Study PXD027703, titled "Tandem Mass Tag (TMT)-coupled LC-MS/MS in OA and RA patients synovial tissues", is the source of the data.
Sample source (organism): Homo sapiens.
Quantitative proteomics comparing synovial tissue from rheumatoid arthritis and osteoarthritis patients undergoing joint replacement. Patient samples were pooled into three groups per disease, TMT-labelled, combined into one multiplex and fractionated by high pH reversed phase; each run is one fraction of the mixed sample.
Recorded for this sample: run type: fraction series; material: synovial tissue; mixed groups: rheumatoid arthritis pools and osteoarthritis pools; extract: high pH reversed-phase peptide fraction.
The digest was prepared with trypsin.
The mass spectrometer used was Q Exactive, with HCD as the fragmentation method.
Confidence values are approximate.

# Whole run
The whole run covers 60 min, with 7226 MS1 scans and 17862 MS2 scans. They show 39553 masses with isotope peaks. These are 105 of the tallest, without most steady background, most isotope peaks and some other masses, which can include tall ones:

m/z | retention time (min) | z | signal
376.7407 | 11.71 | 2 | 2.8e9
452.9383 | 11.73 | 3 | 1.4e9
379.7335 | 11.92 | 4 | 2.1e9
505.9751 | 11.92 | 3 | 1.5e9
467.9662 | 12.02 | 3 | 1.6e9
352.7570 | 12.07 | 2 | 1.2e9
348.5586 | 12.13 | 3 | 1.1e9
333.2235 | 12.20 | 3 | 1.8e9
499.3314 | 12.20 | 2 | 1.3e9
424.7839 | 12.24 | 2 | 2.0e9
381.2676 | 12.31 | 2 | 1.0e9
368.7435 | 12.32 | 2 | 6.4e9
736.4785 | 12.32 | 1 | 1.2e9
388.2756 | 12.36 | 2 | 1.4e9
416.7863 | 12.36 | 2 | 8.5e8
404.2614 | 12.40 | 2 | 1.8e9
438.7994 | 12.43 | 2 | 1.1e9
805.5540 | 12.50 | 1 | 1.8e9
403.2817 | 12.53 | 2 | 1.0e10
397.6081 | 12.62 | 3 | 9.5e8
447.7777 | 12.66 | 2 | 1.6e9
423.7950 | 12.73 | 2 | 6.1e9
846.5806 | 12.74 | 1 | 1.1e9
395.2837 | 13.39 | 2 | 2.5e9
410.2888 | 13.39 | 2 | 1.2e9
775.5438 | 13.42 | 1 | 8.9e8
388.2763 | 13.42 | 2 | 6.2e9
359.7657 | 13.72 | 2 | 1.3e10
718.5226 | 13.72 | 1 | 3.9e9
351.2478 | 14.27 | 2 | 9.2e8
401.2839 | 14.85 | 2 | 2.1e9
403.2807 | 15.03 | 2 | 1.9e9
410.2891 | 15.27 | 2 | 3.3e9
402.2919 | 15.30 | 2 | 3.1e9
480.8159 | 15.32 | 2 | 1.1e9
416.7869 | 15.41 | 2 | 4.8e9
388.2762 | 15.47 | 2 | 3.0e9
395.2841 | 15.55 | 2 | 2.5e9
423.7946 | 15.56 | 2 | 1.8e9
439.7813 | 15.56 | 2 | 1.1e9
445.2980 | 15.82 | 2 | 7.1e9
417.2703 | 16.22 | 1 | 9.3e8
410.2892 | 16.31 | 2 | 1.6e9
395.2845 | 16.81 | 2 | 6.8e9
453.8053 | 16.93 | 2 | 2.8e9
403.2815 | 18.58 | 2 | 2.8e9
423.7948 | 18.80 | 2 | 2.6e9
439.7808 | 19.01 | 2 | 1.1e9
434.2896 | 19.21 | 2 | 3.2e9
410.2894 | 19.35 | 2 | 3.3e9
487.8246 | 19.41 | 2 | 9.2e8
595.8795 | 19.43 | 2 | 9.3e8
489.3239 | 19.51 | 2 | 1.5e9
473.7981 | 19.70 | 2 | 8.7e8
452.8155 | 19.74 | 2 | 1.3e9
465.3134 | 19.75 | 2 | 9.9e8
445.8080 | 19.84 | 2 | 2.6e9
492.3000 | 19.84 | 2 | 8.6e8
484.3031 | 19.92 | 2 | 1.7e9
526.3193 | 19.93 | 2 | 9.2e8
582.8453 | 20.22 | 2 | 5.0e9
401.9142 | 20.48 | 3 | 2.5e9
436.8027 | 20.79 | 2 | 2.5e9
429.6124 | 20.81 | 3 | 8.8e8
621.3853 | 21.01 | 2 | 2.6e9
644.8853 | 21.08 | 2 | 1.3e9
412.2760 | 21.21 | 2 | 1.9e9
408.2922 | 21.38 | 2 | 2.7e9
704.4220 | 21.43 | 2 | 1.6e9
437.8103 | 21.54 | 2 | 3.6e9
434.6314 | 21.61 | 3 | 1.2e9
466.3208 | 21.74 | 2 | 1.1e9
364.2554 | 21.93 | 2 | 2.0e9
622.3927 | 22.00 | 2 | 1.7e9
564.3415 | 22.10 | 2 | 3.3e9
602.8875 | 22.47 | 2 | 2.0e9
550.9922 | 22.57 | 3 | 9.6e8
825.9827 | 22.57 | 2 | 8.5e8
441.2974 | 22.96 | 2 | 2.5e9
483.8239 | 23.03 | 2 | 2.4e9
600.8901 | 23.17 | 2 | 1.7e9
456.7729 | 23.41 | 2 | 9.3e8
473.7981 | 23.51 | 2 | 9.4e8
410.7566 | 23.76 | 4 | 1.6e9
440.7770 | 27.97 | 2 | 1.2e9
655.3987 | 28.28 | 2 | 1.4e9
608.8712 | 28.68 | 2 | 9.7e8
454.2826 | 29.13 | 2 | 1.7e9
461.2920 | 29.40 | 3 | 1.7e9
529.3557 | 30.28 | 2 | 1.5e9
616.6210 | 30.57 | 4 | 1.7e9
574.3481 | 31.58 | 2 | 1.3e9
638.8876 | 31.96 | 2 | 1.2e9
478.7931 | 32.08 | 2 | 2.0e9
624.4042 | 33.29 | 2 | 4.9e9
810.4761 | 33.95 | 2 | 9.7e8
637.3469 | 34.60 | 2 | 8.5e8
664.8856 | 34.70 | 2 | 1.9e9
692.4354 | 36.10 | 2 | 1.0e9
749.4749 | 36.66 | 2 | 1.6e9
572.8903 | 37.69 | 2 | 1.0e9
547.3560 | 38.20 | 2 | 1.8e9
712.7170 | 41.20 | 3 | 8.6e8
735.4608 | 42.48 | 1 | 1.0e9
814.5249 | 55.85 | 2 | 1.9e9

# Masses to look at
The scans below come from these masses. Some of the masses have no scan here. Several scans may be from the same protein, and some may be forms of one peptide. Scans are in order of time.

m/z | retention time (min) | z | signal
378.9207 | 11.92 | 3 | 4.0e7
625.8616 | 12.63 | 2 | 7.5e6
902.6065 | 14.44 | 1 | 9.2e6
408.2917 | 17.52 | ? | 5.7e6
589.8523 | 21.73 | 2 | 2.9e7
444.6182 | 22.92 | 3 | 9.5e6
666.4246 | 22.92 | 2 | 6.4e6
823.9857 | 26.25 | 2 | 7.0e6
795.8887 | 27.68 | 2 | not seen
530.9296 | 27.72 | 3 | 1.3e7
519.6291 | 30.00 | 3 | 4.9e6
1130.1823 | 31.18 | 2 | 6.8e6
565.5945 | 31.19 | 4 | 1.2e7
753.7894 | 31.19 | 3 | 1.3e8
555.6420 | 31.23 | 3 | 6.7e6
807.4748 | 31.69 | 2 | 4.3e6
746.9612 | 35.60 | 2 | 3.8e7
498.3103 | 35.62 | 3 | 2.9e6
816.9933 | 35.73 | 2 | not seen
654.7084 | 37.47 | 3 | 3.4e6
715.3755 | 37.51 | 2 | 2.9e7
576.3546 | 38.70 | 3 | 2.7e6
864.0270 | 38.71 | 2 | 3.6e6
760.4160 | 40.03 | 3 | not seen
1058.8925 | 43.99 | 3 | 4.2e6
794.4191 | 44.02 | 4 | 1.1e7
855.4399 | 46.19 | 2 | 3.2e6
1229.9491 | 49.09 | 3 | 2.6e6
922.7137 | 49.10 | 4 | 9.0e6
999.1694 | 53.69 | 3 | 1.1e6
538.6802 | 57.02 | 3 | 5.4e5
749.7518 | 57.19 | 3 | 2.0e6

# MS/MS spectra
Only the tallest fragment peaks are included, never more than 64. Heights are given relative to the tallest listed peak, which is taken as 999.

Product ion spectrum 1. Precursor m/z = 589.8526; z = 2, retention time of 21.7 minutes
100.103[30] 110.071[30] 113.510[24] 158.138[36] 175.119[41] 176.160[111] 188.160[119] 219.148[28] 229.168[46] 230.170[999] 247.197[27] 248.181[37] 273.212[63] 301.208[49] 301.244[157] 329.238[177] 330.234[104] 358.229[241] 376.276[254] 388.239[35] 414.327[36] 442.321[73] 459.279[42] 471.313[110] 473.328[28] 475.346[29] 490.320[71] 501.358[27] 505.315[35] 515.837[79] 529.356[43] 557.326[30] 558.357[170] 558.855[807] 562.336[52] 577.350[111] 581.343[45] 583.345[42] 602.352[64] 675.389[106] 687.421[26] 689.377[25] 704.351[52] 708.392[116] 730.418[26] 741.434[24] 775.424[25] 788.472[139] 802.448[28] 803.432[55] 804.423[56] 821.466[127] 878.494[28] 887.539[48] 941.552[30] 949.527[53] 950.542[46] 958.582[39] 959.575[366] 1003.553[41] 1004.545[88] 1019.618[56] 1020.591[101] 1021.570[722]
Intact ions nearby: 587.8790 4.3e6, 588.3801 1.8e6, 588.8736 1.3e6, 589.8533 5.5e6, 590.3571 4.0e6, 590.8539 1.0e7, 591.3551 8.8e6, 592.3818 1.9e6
Proposed peptide: [TMT6plex]-ASAMNVK[TMT6plex] - probable, 90%
Source protein: Myomesin-1 (MYOM1, P52179)
Peak identities:
230.170 tag ion
273.212 a1
301.208 b1
376.276 y1
388.239 b2
459.279 b3
475.346 y2
581.343 precursor-NH3++
704.351 b5
803.432 b6
878.494 y6

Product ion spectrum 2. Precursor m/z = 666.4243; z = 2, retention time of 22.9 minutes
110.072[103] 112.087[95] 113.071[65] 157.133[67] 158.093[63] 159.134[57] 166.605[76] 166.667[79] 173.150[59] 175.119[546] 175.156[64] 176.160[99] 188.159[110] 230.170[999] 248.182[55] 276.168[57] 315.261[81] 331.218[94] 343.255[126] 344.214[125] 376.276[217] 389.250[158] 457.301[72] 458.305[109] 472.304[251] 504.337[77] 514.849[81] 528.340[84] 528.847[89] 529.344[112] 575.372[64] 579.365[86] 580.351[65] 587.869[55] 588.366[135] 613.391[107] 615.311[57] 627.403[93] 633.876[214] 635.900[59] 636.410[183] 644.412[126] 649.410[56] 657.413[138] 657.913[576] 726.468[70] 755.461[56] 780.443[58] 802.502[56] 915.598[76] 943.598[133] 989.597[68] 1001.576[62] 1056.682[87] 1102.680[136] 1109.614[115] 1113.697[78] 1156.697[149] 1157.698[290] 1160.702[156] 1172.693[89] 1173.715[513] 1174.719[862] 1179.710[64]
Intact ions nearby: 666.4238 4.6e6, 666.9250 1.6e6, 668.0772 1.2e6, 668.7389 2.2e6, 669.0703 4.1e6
Proposed peptide: [TMT6plex]-LK[TMT6plex]NEITR - probable, 85% or something unlisted - outside chance, 15%
Source protein: Cullin-associated NEDD8-dissociated protein 1 (CAND1, Q86VP6)
Peak identities:
112.087 immonium R-NH3
158.093 y1-NH3
175.119 y1
230.170 tag ion
276.168 y2
315.261 a1
343.255 b1
389.250 y3
472.304 b4++
528.847 b5++
529.344 b5++ 13C
579.365 b6++
615.311 y5-NH3
657.413 precursor-H2O++
657.913 precursor-NH3++
915.598 a4
943.598 b4
989.597 y6
1056.682 b5
Likely also present: [TMT6plex]-NLAVQAQK[TMT6plex], charge 2, m/z 665.42; its peaks: y1 376.276, b2 457.301, y2 504.337, y3 575.372, b4 627.403, b5 755.461, y5 802.502

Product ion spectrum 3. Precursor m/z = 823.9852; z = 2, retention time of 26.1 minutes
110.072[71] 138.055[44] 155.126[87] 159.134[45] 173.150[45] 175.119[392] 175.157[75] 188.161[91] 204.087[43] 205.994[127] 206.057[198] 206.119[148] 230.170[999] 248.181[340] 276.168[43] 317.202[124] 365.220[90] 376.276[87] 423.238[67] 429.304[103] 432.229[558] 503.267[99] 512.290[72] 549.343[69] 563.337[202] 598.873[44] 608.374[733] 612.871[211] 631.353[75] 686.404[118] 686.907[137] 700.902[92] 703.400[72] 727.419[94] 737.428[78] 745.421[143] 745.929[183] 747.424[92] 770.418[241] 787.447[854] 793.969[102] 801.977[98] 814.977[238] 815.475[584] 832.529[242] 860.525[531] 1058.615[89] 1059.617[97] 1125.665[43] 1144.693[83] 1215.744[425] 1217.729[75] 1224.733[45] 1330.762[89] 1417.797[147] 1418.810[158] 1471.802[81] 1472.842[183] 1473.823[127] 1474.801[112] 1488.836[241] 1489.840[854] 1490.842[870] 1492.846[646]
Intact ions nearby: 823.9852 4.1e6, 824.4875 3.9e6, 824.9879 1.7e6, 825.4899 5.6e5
Proposed peptide: [TMT6plex]-SDAK[TMT6plex]PPAVFTR - secure, 99%
Source protein: Chymase (CMA1, P23946)
Peak identities:
175.119 y1
230.170 tag ion
276.168 y2
317.202 b1
365.220 int. PPAV
423.238 y3
429.304 int. AK[TMT6plex]
432.229 b2
503.267 b3
512.290 int. PPAVF
563.337 b7++
608.374 y9++
612.871 b8++
686.404 b9++
686.907 b9++ 13C
770.418 y7-NH3
787.447 y7
814.977 precursor-H2O++
815.475 precursor-NH3++
832.529 a4
860.525 b4
1125.665 b7
1144.693 y8
1215.744 y9
1224.733 b8
1330.762 y10
1472.842 b10

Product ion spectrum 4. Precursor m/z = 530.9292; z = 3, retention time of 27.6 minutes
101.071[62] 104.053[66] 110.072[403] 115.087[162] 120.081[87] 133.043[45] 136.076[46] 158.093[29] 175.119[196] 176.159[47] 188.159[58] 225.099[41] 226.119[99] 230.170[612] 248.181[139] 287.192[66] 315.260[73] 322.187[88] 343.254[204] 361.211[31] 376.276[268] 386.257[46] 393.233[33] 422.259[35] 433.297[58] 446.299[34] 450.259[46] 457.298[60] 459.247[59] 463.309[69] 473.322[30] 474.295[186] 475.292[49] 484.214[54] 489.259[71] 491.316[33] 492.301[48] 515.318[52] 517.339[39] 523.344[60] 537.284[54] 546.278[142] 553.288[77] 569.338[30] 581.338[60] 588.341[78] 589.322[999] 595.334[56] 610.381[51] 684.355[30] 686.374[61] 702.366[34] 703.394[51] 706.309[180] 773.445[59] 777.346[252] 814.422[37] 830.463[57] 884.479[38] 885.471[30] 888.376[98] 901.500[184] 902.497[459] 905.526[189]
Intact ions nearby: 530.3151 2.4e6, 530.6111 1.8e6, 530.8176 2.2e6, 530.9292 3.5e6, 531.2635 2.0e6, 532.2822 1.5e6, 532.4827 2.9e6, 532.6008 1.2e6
Proposed peptide: [TMT6plex]-LMDPQAC[Carbamidomethyl]SHFR - secure, 99%
Source protein: Chymase (CMA1, P23946)
Peak identities:
101.071 immonium Q
104.053 immonium M
110.072 immonium H
120.081 immonium F
133.043 immonium C(cam)
158.093 y1-NH3
175.119 y1
225.099 int. SH
226.119 int. PQ
230.170 tag ion
315.260 a1
322.187 y2
343.254 b1
446.299 a2
459.247 y3
474.295 b2
546.278 y4
589.322 b3
686.374 b4
706.309 y5
777.346 y6
885.471 b6
888.376 y7-NH3

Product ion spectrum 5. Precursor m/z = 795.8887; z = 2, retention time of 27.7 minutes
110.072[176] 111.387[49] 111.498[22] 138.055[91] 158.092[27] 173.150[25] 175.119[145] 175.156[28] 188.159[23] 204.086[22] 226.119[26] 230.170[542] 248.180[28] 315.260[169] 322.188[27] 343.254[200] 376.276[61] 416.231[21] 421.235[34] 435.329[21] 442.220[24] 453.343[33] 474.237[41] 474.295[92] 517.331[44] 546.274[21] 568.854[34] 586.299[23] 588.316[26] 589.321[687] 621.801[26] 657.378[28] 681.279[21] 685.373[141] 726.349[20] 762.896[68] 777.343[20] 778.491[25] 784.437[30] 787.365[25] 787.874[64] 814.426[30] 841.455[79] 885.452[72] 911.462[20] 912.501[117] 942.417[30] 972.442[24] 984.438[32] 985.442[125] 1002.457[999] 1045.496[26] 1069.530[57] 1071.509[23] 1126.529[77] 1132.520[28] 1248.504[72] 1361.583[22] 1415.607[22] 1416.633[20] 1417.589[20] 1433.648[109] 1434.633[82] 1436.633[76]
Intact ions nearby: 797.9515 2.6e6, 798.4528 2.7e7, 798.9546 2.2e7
Same neutral mass as scan 4, at another charge and at about the same time. Recurring here: that scan's b1, b2, b3, b6, y1, y2, y4 and y6.
Proposed peptide: [TMT6plex]-LMDPQAC[Carbamidomethyl]SHFR - secure, 99%
Source protein: Chymase (CMA1, P23946)
Peak identities:
110.072 immonium H
158.092 y1-NH3
175.119 y1
226.119 int. PQ
230.170 tag ion
315.260 a1
322.188 y2
343.254 b1
442.220 y3-NH3
474.295 b2
546.274 y4
589.321 b3
681.279 int. PQAC[Carbamidomethyl]SH
777.343 y6
787.365 precursor-NH3++
814.426 b5
885.452 b6
984.438 y8-H2O
985.442 y8-NH3
1002.457 y8
1045.496 b7
1132.520 b8
1248.504 y10
1416.633 b10

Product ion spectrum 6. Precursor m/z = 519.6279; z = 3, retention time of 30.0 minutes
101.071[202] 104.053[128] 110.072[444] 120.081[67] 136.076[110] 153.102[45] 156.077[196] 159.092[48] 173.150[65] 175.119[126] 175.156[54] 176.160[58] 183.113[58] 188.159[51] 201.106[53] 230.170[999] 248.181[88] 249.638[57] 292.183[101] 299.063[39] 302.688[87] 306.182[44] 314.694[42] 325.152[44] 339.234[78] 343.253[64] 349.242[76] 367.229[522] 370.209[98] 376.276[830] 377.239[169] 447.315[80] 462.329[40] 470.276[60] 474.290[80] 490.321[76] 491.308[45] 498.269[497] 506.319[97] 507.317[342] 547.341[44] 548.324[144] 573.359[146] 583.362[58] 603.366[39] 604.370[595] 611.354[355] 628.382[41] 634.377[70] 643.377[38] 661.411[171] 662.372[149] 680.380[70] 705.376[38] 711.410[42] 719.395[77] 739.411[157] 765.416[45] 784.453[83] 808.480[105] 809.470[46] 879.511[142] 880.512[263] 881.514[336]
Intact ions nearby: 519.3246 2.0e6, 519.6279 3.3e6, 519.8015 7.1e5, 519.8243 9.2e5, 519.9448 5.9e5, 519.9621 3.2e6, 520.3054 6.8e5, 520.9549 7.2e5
Proposed peptide: [TMT6plex]-HMLQVDPMK[TMT6plex] - secure, 99%
Source protein: 5'-AMP-activated protein kinase catalytic subunit alpha-1 (PRKAA1, Q13131)
Peak identities:
101.071 immonium Q
104.053 immonium M
110.072 immonium H
230.170 tag ion
249.638 b2++
302.688 y3++
306.182 b3++
339.234 a1
367.229 b1
370.209 b4++
376.276 y1
470.276 a2
498.269 b2
507.317 y2
583.362 a3
604.370 y3
611.354 b3
719.395 y4
739.411 b4

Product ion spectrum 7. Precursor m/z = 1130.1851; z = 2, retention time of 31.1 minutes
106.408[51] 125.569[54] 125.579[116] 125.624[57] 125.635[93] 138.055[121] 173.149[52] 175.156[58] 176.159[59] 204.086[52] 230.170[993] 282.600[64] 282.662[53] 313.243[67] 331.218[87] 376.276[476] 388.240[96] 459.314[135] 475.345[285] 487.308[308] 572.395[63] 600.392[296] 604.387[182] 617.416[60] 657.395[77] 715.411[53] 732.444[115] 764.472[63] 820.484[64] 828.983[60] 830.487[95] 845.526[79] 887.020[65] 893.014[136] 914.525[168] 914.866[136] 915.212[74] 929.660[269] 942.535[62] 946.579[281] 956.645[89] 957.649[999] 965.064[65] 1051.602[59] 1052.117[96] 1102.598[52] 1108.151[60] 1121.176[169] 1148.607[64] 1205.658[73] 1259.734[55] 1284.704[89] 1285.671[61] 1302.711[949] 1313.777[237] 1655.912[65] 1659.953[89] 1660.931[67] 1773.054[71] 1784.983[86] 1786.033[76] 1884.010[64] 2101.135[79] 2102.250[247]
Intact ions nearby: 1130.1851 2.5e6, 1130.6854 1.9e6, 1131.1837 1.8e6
Proposed peptide: [TMT6plex]-TGVLK[TMT6plex]PGSDTLQEVK[TMT6plex] - secure, 99%
Source protein: Chymase (CMA1, P23946)
Peak identities:
230.170 tag ion
331.218 b1
376.276 y1
388.240 b2
459.314 a3
475.345 y2
487.308 b3
572.395 a4
600.392 b4
604.387 y3
657.395 b9++
715.411 y4-NH3
732.444 y4
830.487 y11++
845.526 y5
887.020 y12++
893.014 b13++
929.660 a5
942.535 b14++
946.579 y6
957.649 b5
1121.176 precursor-H2O++
1205.658 y9
1284.704 y10-H2O
1285.671 y10-NH3
1302.711 y10
1313.777 b9
1659.953 y11
1773.054 y12

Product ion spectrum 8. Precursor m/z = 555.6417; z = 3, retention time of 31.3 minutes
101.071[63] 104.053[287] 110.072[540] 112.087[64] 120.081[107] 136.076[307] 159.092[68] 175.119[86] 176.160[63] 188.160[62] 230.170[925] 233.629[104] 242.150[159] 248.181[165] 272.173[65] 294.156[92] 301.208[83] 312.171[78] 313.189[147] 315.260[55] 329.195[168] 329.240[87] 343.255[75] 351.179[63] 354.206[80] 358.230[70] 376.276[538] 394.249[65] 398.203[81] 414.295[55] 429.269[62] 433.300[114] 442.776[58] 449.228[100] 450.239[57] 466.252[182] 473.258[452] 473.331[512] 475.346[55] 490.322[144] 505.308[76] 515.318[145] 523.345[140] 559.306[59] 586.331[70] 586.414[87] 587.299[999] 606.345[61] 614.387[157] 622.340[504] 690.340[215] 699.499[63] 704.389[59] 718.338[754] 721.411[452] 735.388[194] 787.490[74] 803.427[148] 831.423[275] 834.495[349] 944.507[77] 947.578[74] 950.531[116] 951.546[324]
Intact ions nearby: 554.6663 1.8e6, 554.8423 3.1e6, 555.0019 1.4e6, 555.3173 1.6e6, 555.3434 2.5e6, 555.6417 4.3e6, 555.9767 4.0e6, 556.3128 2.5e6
Proposed peptide: [TMT6plex]-AGN[Deamidated]NMLLVGVHGPR - probable, 95%
Source protein: Filamin-A (FLNA, P21333)
Peak identities:
104.053 immonium M
110.072 immonium H
112.087 immonium R-NH3
175.119 y1
230.170 tag ion
233.629 y4++
272.173 y2
294.156 int. GVH
301.208 b1
312.171 y3-NH3
329.195 y3
351.179 int. GVHG
358.230 b2
449.228 y4-NH3
466.252 y4
473.258 b3
559.306 a4
587.299 b4
622.340 y6
690.340 a5
704.389 y7-NH3
718.338 b5
721.411 y7
803.427 a6
831.423 b6
834.495 y8
944.507 b7
947.578 y9

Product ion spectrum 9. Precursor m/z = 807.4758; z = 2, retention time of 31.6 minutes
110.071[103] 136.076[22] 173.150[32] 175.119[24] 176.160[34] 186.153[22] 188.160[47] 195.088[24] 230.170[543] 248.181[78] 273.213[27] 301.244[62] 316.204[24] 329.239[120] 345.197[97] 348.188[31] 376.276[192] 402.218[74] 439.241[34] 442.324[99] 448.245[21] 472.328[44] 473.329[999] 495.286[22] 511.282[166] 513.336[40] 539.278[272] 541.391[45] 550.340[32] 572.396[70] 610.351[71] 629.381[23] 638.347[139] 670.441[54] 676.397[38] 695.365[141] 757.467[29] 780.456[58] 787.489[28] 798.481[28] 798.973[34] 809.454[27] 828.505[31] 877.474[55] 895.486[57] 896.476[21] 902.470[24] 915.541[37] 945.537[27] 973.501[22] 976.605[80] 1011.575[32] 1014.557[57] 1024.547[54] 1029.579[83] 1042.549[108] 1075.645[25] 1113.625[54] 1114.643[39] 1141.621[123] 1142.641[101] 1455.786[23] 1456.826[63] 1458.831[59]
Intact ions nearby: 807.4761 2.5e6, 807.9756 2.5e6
Proposed peptide: [TMT6plex]-N[Deamidated]GHVGISFVPK[TMT6plex] - secure, 99%
Source protein: Filamin-A (FLNA, P21333)
Peak identities:
110.071 immonium H
195.088 int. GH
230.170 tag ion
345.197 b1
348.188 b5++
376.276 y1
402.218 b2
439.241 b7-H2O++
448.245 b7++
473.329 y2
511.282 a3
539.278 b3
572.396 y3
610.351 a4
638.347 b4
695.365 b5
877.474 b7-H2O
895.486 b7
976.605 y7
1014.557 a8
1024.547 b8-H2O
1042.549 b8
1113.625 a9
1141.621 b9

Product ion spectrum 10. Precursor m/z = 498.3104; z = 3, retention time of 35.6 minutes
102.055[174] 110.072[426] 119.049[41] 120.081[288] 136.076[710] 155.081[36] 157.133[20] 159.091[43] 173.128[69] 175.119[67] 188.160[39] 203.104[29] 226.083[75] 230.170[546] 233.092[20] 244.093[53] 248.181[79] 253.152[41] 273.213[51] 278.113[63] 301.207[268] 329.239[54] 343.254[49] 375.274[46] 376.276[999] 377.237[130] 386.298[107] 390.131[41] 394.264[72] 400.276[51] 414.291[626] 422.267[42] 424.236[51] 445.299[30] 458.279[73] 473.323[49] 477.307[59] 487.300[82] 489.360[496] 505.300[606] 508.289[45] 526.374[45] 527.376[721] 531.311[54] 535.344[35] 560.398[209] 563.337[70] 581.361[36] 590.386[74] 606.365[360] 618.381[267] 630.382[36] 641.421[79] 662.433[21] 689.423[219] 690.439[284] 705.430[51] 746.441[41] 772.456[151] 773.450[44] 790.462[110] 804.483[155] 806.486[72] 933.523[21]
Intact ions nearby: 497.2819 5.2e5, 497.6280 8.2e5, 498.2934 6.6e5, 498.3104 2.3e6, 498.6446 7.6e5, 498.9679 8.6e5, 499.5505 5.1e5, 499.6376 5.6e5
Proposed peptide: [TMT6plex]-ALIYNEALK[TMT6plex] - secure, 99%
Source protein: Protein S100-A6 (S100A6, P06703)
Peak identities:
102.055 immonium E
136.076 immonium Y
226.083 int. NE-H2O
230.170 tag ion
244.093 int. NE
273.213 a1
278.113 int. YN
301.207 b1
376.276 y1
386.298 a2
414.291 b2
489.360 y2
527.376 b3
531.311 y7-H2O++
560.398 y3
690.439 b4
804.483 b5
933.523 b6

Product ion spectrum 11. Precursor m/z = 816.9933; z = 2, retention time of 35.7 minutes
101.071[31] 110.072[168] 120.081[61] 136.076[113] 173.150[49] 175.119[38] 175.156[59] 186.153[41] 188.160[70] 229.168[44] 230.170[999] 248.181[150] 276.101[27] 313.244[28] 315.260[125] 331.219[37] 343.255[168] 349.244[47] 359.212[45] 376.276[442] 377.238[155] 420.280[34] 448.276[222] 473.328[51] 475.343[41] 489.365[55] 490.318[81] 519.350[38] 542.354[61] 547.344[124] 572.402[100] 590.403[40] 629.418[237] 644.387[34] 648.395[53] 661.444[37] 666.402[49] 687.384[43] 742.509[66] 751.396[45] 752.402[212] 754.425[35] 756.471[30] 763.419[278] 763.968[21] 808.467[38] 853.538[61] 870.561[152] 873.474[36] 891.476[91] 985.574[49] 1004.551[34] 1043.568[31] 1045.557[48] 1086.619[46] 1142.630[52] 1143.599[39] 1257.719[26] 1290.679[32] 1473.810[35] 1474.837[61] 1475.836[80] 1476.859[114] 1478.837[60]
Proposed peptide: [TMT6plex]-FAVTN[Deamidated]QIGPVK[TMT6plex] - secure, 99%
Source protein: Nidogen-2 (NID2, Q14112)
Peak identities:
101.071 immonium Q
120.081 immonium F
230.170 tag ion
349.244 a1
376.276 y1
377.238 b1
420.280 a2
448.276 b2
475.343 y2
519.350 a3
547.344 b3
572.402 y3
629.418 y4
648.395 b4
742.509 y5
763.419 b5
808.467 precursor-NH3++
853.538 y6-NH3
870.561 y6
873.474 b6-H2O
891.476 b6
985.574 y7
1004.551 b7
1043.568 b8-H2O
1257.719 b10

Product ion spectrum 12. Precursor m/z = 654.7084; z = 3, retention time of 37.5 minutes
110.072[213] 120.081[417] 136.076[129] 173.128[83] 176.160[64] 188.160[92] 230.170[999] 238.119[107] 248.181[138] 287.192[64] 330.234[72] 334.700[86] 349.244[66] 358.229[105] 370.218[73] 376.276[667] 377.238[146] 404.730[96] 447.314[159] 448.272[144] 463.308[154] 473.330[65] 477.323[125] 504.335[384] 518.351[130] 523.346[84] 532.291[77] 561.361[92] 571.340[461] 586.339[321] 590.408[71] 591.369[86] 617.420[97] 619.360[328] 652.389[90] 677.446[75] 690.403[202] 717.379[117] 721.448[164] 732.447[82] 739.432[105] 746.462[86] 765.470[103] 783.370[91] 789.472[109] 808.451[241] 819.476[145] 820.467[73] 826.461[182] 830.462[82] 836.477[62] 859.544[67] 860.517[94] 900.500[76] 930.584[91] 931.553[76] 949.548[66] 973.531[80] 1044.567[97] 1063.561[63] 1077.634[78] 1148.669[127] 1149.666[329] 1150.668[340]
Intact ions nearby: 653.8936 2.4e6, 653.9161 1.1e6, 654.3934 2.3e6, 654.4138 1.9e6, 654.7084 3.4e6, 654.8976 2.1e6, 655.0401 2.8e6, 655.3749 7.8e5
Proposed peptide: [TMT6plex]-VNQPASFAVSLN[Deamidated]GAK[TMT6plex] - secure, 99%
Source protein: Filamin-A (FLNA, P21333)
Peak identities:
120.081 immonium F
230.170 tag ion
376.276 y1
447.314 y2
504.335 y3
571.340 b3
619.360 y4
732.447 y5
739.432 b5
808.451 b6-H2O
819.476 y6
826.461 b6
973.531 b7
1044.567 b8

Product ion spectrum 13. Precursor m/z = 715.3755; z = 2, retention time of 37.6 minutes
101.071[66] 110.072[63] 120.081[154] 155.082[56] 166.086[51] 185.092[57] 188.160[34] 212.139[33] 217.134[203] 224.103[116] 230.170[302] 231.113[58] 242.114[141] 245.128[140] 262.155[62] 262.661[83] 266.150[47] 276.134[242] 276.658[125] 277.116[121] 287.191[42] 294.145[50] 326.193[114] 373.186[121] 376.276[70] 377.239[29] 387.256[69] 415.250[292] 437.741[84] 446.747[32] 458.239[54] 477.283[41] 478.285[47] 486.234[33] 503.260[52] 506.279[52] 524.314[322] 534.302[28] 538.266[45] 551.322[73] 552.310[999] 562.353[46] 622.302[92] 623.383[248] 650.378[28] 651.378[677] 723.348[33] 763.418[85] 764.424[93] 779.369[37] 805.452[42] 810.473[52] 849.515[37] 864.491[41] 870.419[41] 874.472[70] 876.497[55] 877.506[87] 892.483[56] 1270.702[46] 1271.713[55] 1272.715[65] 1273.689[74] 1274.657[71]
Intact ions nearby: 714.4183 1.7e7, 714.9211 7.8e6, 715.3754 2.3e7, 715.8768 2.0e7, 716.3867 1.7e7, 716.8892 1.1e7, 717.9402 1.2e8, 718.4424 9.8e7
Proposed peptide: [TMT6plex]-GQHVPGSPFQF - secure, 99%
Source protein: Filamin-A (FLNA, P21333) (or a close relative)
Peak identities:
101.071 immonium Q
110.072 immonium H
120.081 immonium F
155.082 int. PG
166.086 y1
185.092 int. SP
217.134 int. PF-CO
224.103 int. PGS-H2O
230.170 tag ion
242.114 int. PGS
245.128 int. PF
276.134 y2-H2O
277.116 y2-NH3
287.191 b1
294.145 y2
373.186 int. PFQ
387.256 a2
415.250 b2
437.741 b7-H2O++
446.747 b7++
486.234 int. PGSPF
524.314 a3
534.302 b3-H2O
538.266 y4
552.310 b3
623.383 a4
651.378 b4
779.369 y7
805.452 b6
864.491 a7
874.472 b7-H2O
892.483 b7

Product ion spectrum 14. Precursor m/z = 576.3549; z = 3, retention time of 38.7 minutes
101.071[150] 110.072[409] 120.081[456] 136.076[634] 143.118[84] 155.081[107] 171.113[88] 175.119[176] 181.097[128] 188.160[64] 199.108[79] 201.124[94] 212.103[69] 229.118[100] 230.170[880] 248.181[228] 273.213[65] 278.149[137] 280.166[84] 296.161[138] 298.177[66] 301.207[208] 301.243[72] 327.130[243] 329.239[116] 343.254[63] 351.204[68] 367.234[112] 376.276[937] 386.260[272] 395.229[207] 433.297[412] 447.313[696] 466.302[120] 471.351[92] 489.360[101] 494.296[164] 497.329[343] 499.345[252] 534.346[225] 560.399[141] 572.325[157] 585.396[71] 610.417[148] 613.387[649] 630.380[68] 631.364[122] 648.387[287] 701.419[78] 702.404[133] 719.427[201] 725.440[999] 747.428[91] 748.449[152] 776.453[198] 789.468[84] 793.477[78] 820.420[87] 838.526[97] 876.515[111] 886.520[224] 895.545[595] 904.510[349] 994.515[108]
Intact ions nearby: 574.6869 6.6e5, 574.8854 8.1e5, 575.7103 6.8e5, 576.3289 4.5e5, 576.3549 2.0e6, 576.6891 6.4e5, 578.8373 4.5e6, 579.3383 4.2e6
Proposed peptide: [TMT6plex]-APVIDIGIANTGK[TMT6plex] - secure, 99%
Source protein: Transducin beta-like protein 2 (TBL2, Q9Y4P3)
Peak identities:
230.170 tag ion
273.213 a1
301.207 b1
376.276 y1
433.297 y2
497.329 b3
534.346 y3
610.417 b4
630.380 y4-H2O
631.364 y4-NH3
648.387 y4
701.419 y5-H2O
702.404 y5-NH3
719.427 y5
725.440 b5
838.526 b6
895.545 b7

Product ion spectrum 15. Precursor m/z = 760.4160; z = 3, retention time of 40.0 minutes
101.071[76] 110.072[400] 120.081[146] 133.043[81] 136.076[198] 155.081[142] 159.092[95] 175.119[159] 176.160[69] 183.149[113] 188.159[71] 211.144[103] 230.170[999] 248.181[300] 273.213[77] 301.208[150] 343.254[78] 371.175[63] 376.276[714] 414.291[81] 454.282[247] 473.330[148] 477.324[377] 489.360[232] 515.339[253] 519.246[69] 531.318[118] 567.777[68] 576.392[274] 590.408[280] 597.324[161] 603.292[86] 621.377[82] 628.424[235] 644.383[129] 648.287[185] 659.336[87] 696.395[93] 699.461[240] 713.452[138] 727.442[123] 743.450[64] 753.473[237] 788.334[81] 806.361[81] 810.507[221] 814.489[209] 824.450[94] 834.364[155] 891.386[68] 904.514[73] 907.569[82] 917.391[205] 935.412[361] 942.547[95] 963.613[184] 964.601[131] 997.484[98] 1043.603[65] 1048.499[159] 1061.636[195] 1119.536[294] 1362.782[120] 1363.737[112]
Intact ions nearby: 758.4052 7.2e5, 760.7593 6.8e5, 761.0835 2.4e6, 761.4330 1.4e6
Proposed peptide: [TMT6plex]-C[Carbamidomethyl]EEWTIAVPGPPHSLK[TMT6plex] - secure, 99%
Source protein: Myomesin-1 (MYOM1, P52179)
Peak identities:
110.072 immonium H
133.043 immonium C(cam)
159.092 immonium W
230.170 tag ion
376.276 y1
454.282 y6++
489.360 y2
519.246 b2
531.318 y8++
576.392 y3
648.287 b3
713.452 y4
810.507 y5
834.364 b4
935.412 b5
1048.499 b6
1061.636 y8
1119.536 b7

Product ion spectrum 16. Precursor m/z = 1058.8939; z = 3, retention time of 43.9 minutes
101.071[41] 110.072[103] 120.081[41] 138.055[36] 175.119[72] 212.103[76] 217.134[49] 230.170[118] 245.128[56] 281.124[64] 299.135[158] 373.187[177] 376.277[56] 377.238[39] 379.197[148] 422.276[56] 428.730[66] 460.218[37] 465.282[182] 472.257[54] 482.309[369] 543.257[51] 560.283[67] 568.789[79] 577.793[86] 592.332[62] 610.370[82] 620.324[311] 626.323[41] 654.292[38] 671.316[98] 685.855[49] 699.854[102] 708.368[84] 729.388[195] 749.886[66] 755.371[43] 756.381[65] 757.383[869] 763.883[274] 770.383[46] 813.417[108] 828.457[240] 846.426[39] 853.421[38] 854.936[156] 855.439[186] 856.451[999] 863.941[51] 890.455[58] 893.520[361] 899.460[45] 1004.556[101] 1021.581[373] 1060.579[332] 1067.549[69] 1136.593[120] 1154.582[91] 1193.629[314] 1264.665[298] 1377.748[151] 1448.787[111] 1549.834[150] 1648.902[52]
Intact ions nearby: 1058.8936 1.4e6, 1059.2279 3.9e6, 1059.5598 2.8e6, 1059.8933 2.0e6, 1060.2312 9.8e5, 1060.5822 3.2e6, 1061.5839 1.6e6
Proposed peptide: [TMT6plex]-FGGEHVPNSPFQVTALAGDQPSVQPPLR - secure, 99%
Source protein: Filamin-A (FLNA, P21333)
Peak identities:
101.071 immonium Q
110.072 immonium H
120.081 immonium F
175.119 y1
212.103 int. PN
217.134 int. PF-CO
230.170 tag ion
245.128 int. PF
281.124 int. PNS-H2O
299.135 int. PNS
373.187 int. PFQ
377.238 b1
379.197 b5++
428.730 b6++
460.218 int. SPFQ
465.282 y4-NH3
472.257 int. PFQV
482.309 y4
543.257 int. PNSPF
568.789 b9-H2O++
577.793 b9++
592.332 a4
610.370 y5
620.324 b4
626.323 b10++
671.316 int. PNSPFQ
699.854 b11++
729.388 a5
755.371 b12-NH3++
757.383 b5
763.883 b12++
813.417 b13++
828.457 a6
854.936 b14-H2O++
855.439 b14-H2O++ 13C
856.451 b6
863.941 b14++
890.455 b15-H2O++
893.520 y8
899.460 b15++
1004.556 y9-NH3
1021.581 y9
1067.549 b8
1154.582 b9
1193.629 y11
1264.665 y12
1377.748 y13
1448.787 y14
1549.834 y15
1648.902 y16

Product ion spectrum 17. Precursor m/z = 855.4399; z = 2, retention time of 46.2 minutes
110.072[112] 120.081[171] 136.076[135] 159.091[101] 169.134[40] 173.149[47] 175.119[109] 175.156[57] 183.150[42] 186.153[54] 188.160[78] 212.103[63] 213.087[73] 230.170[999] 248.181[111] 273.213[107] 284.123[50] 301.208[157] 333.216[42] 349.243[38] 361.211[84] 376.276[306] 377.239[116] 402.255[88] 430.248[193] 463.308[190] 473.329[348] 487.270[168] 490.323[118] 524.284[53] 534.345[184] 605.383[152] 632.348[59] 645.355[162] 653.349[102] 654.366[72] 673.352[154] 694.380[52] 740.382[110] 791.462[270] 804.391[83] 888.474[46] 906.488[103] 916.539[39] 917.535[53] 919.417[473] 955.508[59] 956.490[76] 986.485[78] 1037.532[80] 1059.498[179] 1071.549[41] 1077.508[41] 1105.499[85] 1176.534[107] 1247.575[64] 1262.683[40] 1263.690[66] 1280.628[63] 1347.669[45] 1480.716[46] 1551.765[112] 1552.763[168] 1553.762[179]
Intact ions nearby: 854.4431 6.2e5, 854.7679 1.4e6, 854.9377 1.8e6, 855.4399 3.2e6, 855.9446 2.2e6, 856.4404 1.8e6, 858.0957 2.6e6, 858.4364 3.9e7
Proposed peptide: [TMT6plex]-AEGWMDWAASK[TMT6plex] - secure, 99%
Source protein: Protein NDRG1 (NDRG1, Q92597)
Peak identities:
159.091 immonium W
230.170 tag ion
273.213 a1
301.208 b1
376.276 y1
402.255 a2
430.248 b2
463.308 y2
487.270 b3
534.345 y3
605.383 y4
645.355 a4
673.352 b4
791.462 y5
804.391 b5
888.474 y6-H2O
906.488 y6
919.417 b6
1037.532 y7
1077.508 a7
1105.499 b7
1176.534 b8
1247.575 b9
1280.628 y9

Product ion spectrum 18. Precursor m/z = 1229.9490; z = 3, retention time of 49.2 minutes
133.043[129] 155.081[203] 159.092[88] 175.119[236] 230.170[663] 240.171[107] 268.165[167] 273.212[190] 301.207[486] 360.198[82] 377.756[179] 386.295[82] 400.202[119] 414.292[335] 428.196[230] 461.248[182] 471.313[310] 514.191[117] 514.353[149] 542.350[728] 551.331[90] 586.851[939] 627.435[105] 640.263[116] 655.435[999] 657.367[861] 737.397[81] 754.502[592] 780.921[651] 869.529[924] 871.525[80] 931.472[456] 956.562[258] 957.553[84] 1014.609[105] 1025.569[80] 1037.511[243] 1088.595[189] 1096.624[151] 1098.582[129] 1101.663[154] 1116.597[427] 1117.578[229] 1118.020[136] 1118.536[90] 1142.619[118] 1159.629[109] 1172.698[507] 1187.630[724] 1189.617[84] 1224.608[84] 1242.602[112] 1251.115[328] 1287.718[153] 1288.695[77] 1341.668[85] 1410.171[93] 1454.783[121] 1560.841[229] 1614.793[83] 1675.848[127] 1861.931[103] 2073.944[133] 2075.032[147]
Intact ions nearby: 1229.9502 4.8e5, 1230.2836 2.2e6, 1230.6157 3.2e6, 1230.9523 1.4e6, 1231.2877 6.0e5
Proposed peptide: [TMT6plex]-ALGALVDSC[Carbamidomethyl]APGLC[Carbamidomethyl]PDWDSWDASK[TMT6plex]PVTNAR - secure, 99%
Source protein: Filamin-A (FLNA, P21333)
Peak identities:
133.043 immonium C(cam)
155.081 int. PG
159.092 immonium W
175.119 y1
230.170 tag ion
268.165 int. PGL
273.212 a1
301.207 b1
360.198 y3
386.295 a2
414.292 b2
428.196 int. PGLC[Carbamidomethyl]
461.248 y4
471.313 b3
514.191 int. PDWD
514.353 a4
542.350 b4
551.331 y8++
586.851 y9++
627.435 a5
655.435 b5
657.367 y6
737.397 y11++
754.502 b6
780.921 y12++
869.529 b7
931.472 y14++
956.562 b8
1037.511 y16++
1088.595 a9
1098.582 b9-H2O
1101.663 y8
1116.597 b9
1159.629 a10
1172.698 y9
1187.630 b10
1242.602 y20-NH3++
1251.115 y20++
1287.718 y10
1410.171 y23++
1454.783 b13
1560.841 y12
1675.848 y13
1861.931 y14

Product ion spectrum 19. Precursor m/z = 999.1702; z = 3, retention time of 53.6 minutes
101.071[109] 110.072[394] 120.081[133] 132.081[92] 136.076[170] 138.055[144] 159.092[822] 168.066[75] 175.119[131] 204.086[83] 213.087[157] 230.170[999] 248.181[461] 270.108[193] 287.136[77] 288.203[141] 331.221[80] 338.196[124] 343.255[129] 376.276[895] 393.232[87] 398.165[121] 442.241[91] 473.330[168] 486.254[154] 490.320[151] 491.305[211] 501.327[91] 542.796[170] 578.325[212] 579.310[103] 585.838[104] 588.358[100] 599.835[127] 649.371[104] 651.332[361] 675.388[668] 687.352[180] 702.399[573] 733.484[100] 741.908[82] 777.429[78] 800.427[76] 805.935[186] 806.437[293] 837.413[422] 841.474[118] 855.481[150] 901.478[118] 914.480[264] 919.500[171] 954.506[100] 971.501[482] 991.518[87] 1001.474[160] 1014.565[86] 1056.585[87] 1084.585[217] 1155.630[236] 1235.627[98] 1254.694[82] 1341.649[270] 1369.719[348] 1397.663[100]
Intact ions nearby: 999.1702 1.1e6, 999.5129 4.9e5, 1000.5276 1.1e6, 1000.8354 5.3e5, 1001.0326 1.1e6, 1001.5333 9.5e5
Proposed peptide: [TMT6plex]-TGLSNPDGLAVDWVGGNLYWC[Carbamidomethyl]DK[TMT6plex] - secure, 99%
Source protein: Prolow-density lipoprotein receptor-related protein 1 (LRP1, Q07954)
Peak identities:
136.076 immonium Y
159.092 immonium W
213.087 int. PD
230.170 tag ion
270.108 int. PDG
331.221 b1
376.276 y1
473.330 a3
491.305 y2
501.327 b3
588.358 b4
651.332 y3
702.399 b5
837.413 y4
914.480 b7
971.501 b8
1056.585 a9
1084.585 b9
1155.630 b10
1254.694 b11
1341.649 y9
1369.719 b12

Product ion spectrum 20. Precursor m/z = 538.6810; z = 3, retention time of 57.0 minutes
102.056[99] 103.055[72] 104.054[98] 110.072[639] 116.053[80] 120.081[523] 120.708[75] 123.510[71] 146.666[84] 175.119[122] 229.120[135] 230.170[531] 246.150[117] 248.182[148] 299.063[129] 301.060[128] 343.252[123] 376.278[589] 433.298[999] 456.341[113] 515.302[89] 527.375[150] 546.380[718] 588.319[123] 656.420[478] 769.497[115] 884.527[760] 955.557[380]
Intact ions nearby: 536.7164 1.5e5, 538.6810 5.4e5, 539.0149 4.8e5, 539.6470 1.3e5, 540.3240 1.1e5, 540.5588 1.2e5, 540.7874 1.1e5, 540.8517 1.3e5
Proposed peptide: [TMT6plex]-LLAELDAIIGK[TMT6plex] - secure, 99%
Source protein: MORC family CW-type zinc finger protein 3 (MORC3, Q14149)
Peak identities:
102.056 immonium E
229.120 int. LD
230.170 tag ion
343.252 b1
376.278 y1
433.298 y2
456.341 b2
527.375 b3
546.380 y3
656.420 b4
769.497 b5
884.527 b6
955.557 b7

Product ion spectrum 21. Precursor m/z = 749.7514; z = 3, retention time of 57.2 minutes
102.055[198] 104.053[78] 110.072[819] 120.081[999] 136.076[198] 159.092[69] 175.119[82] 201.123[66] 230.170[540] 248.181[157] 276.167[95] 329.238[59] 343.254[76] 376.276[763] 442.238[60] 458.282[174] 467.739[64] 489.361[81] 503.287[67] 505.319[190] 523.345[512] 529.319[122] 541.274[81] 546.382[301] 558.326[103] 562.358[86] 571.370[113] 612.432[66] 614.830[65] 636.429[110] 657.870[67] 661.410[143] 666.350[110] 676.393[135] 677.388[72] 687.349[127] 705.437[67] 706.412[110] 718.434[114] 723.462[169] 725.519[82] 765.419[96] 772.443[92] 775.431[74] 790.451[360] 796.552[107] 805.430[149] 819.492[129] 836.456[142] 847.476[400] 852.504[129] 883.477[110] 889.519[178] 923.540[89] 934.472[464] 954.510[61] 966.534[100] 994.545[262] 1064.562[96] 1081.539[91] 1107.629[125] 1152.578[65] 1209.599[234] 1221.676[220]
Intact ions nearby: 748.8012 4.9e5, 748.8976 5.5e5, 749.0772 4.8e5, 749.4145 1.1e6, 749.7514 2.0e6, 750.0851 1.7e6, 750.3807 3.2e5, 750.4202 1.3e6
Proposed peptide: [TMT6plex]-LDIFEFLNHVEDGLK[TMT6plex] - secure, 99%
Source protein: Cullin-associated NEDD8-dissociated protein 1 (CAND1, Q86VP6)
Peak identities:
102.055 immonium E
110.072 immonium H
120.081 immonium F
230.170 tag ion
343.254 b1
376.276 y1
458.282 b2
489.361 y2
546.382 y3
571.370 b3
661.410 y4
718.434 b4
765.419 y11++
772.443 y5-H2O
790.451 y5
847.476 b5
889.519 y6
994.545 b6
1107.629 b7
1221.676 b8

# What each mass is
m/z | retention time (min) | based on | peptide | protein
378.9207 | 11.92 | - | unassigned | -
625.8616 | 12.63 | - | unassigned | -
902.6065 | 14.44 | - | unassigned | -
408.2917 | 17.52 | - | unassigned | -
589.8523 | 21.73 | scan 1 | [TMT6plex]-ASAMNVK[TMT6plex] | MYOM1
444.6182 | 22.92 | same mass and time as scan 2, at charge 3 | [TMT6plex]-LK[TMT6plex]NEITR | CAND1
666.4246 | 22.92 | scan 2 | [TMT6plex]-LK[TMT6plex]NEITR | CAND1
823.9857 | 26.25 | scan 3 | [TMT6plex]-SDAK[TMT6plex]PPAVFTR | CMA1
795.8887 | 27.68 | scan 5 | [TMT6plex]-LMDPQAC[Carbamidomethyl]SHFR | CMA1
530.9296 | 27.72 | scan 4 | [TMT6plex]-LMDPQAC[Carbamidomethyl]SHFR | CMA1
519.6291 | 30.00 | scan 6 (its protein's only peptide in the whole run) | [TMT6plex]-HMLQVDPMK[TMT6plex] | PRKAA1 (rests on one peptide)
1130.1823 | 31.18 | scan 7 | [TMT6plex]-TGVLK[TMT6plex]PGSDTLQEVK[TMT6plex] | CMA1
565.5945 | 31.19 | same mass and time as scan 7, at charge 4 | [TMT6plex]-TGVLK[TMT6plex]PGSDTLQEVK[TMT6plex] | CMA1
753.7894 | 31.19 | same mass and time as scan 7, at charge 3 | [TMT6plex]-TGVLK[TMT6plex]PGSDTLQEVK[TMT6plex] | CMA1
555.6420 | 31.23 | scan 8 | [TMT6plex]-AGN[Deamidated]NMLLVGVHGPR | FLNA
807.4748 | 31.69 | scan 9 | [TMT6plex]-N[Deamidated]GHVGISFVPK[TMT6plex] | FLNA
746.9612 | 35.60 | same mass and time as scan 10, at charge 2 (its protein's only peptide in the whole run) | [TMT6plex]-ALIYNEALK[TMT6plex] | S100A6 (rests on one peptide)
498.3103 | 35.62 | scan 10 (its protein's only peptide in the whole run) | [TMT6plex]-ALIYNEALK[TMT6plex] | S100A6 (rests on one peptide)
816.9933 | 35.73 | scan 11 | [TMT6plex]-FAVTN[Deamidated]QIGPVK[TMT6plex] | NID2
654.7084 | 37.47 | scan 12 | [TMT6plex]-VNQPASFAVSLN[Deamidated]GAK[TMT6plex] | FLNA
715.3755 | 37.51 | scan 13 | [TMT6plex]-GQHVPGSPFQF | FLNA (or a close relative)
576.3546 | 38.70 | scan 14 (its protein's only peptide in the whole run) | [TMT6plex]-APVIDIGIANTGK[TMT6plex] | TBL2 (rests on one peptide)
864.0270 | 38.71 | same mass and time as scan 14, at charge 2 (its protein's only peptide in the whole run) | [TMT6plex]-APVIDIGIANTGK[TMT6plex] | TBL2 (rests on one peptide)
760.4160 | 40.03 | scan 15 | [TMT6plex]-C[Carbamidomethyl]EEWTIAVPGPPHSLK[TMT6plex] | MYOM1
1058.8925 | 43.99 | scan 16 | [TMT6plex]-FGGEHVPNSPFQVTALAGDQPSVQPPLR | FLNA
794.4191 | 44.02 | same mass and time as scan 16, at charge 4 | [TMT6plex]-FGGEHVPNSPFQVTALAGDQPSVQPPLR | FLNA
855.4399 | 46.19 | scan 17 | [TMT6plex]-AEGWMDWAASK[TMT6plex] | NDRG1
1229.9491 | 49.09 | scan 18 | [TMT6plex]-ALGALVDSC[Carbamidomethyl]APGLC[Carbamidomethyl]PDWDSWDASK[TMT6plex]PVTNAR | FLNA
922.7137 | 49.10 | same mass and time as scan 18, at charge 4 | [TMT6plex]-ALGALVDSC[Carbamidomethyl]APGLC[Carbamidomethyl]PDWDSWDASK[TMT6plex]PVTNAR | FLNA
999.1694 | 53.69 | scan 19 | [TMT6plex]-TGLSNPDGLAVDWVGGNLYWC[Carbamidomethyl]DK[TMT6plex] | LRP1
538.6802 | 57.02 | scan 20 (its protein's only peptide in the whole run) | [TMT6plex]-LLAELDAIIGK[TMT6plex] | MORC3 (rests on one peptide)
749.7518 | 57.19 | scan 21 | [TMT6plex]-LDIFEFLNHVEDGLK[TMT6plex] | CAND1

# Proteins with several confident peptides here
- Scans 1 and 15: 2 peptides of Myomesin-1 (MYOM1, P52179). These scans cover residues 352-358 and 1031-1046 of its 1685 residues.
- Scans 2 and 21: 2 peptides of Cullin-associated NEDD8-dissociated protein 1 (CAND1, Q86VP6). These scans cover residues 619-625 and 1100-1114 of its 1230 residues.
- Scans 3, 4, 5 and 7: 3 peptides of Chymase (CMA1, P23946). These scans cover residues 152-166, 169-179 and 222-232 of its 247 residues.
- Scans 8, 9, 12, 13, 16 and 18: 6 peptides of Filamin-A (FLNA, P21333). These scans cover residues 197-226, 1726-1753, 2004-2014, 2218-2228, 2347-2361 and 2585-2598 of its 2647 residues. 1 of the peptides could also come from a close relative.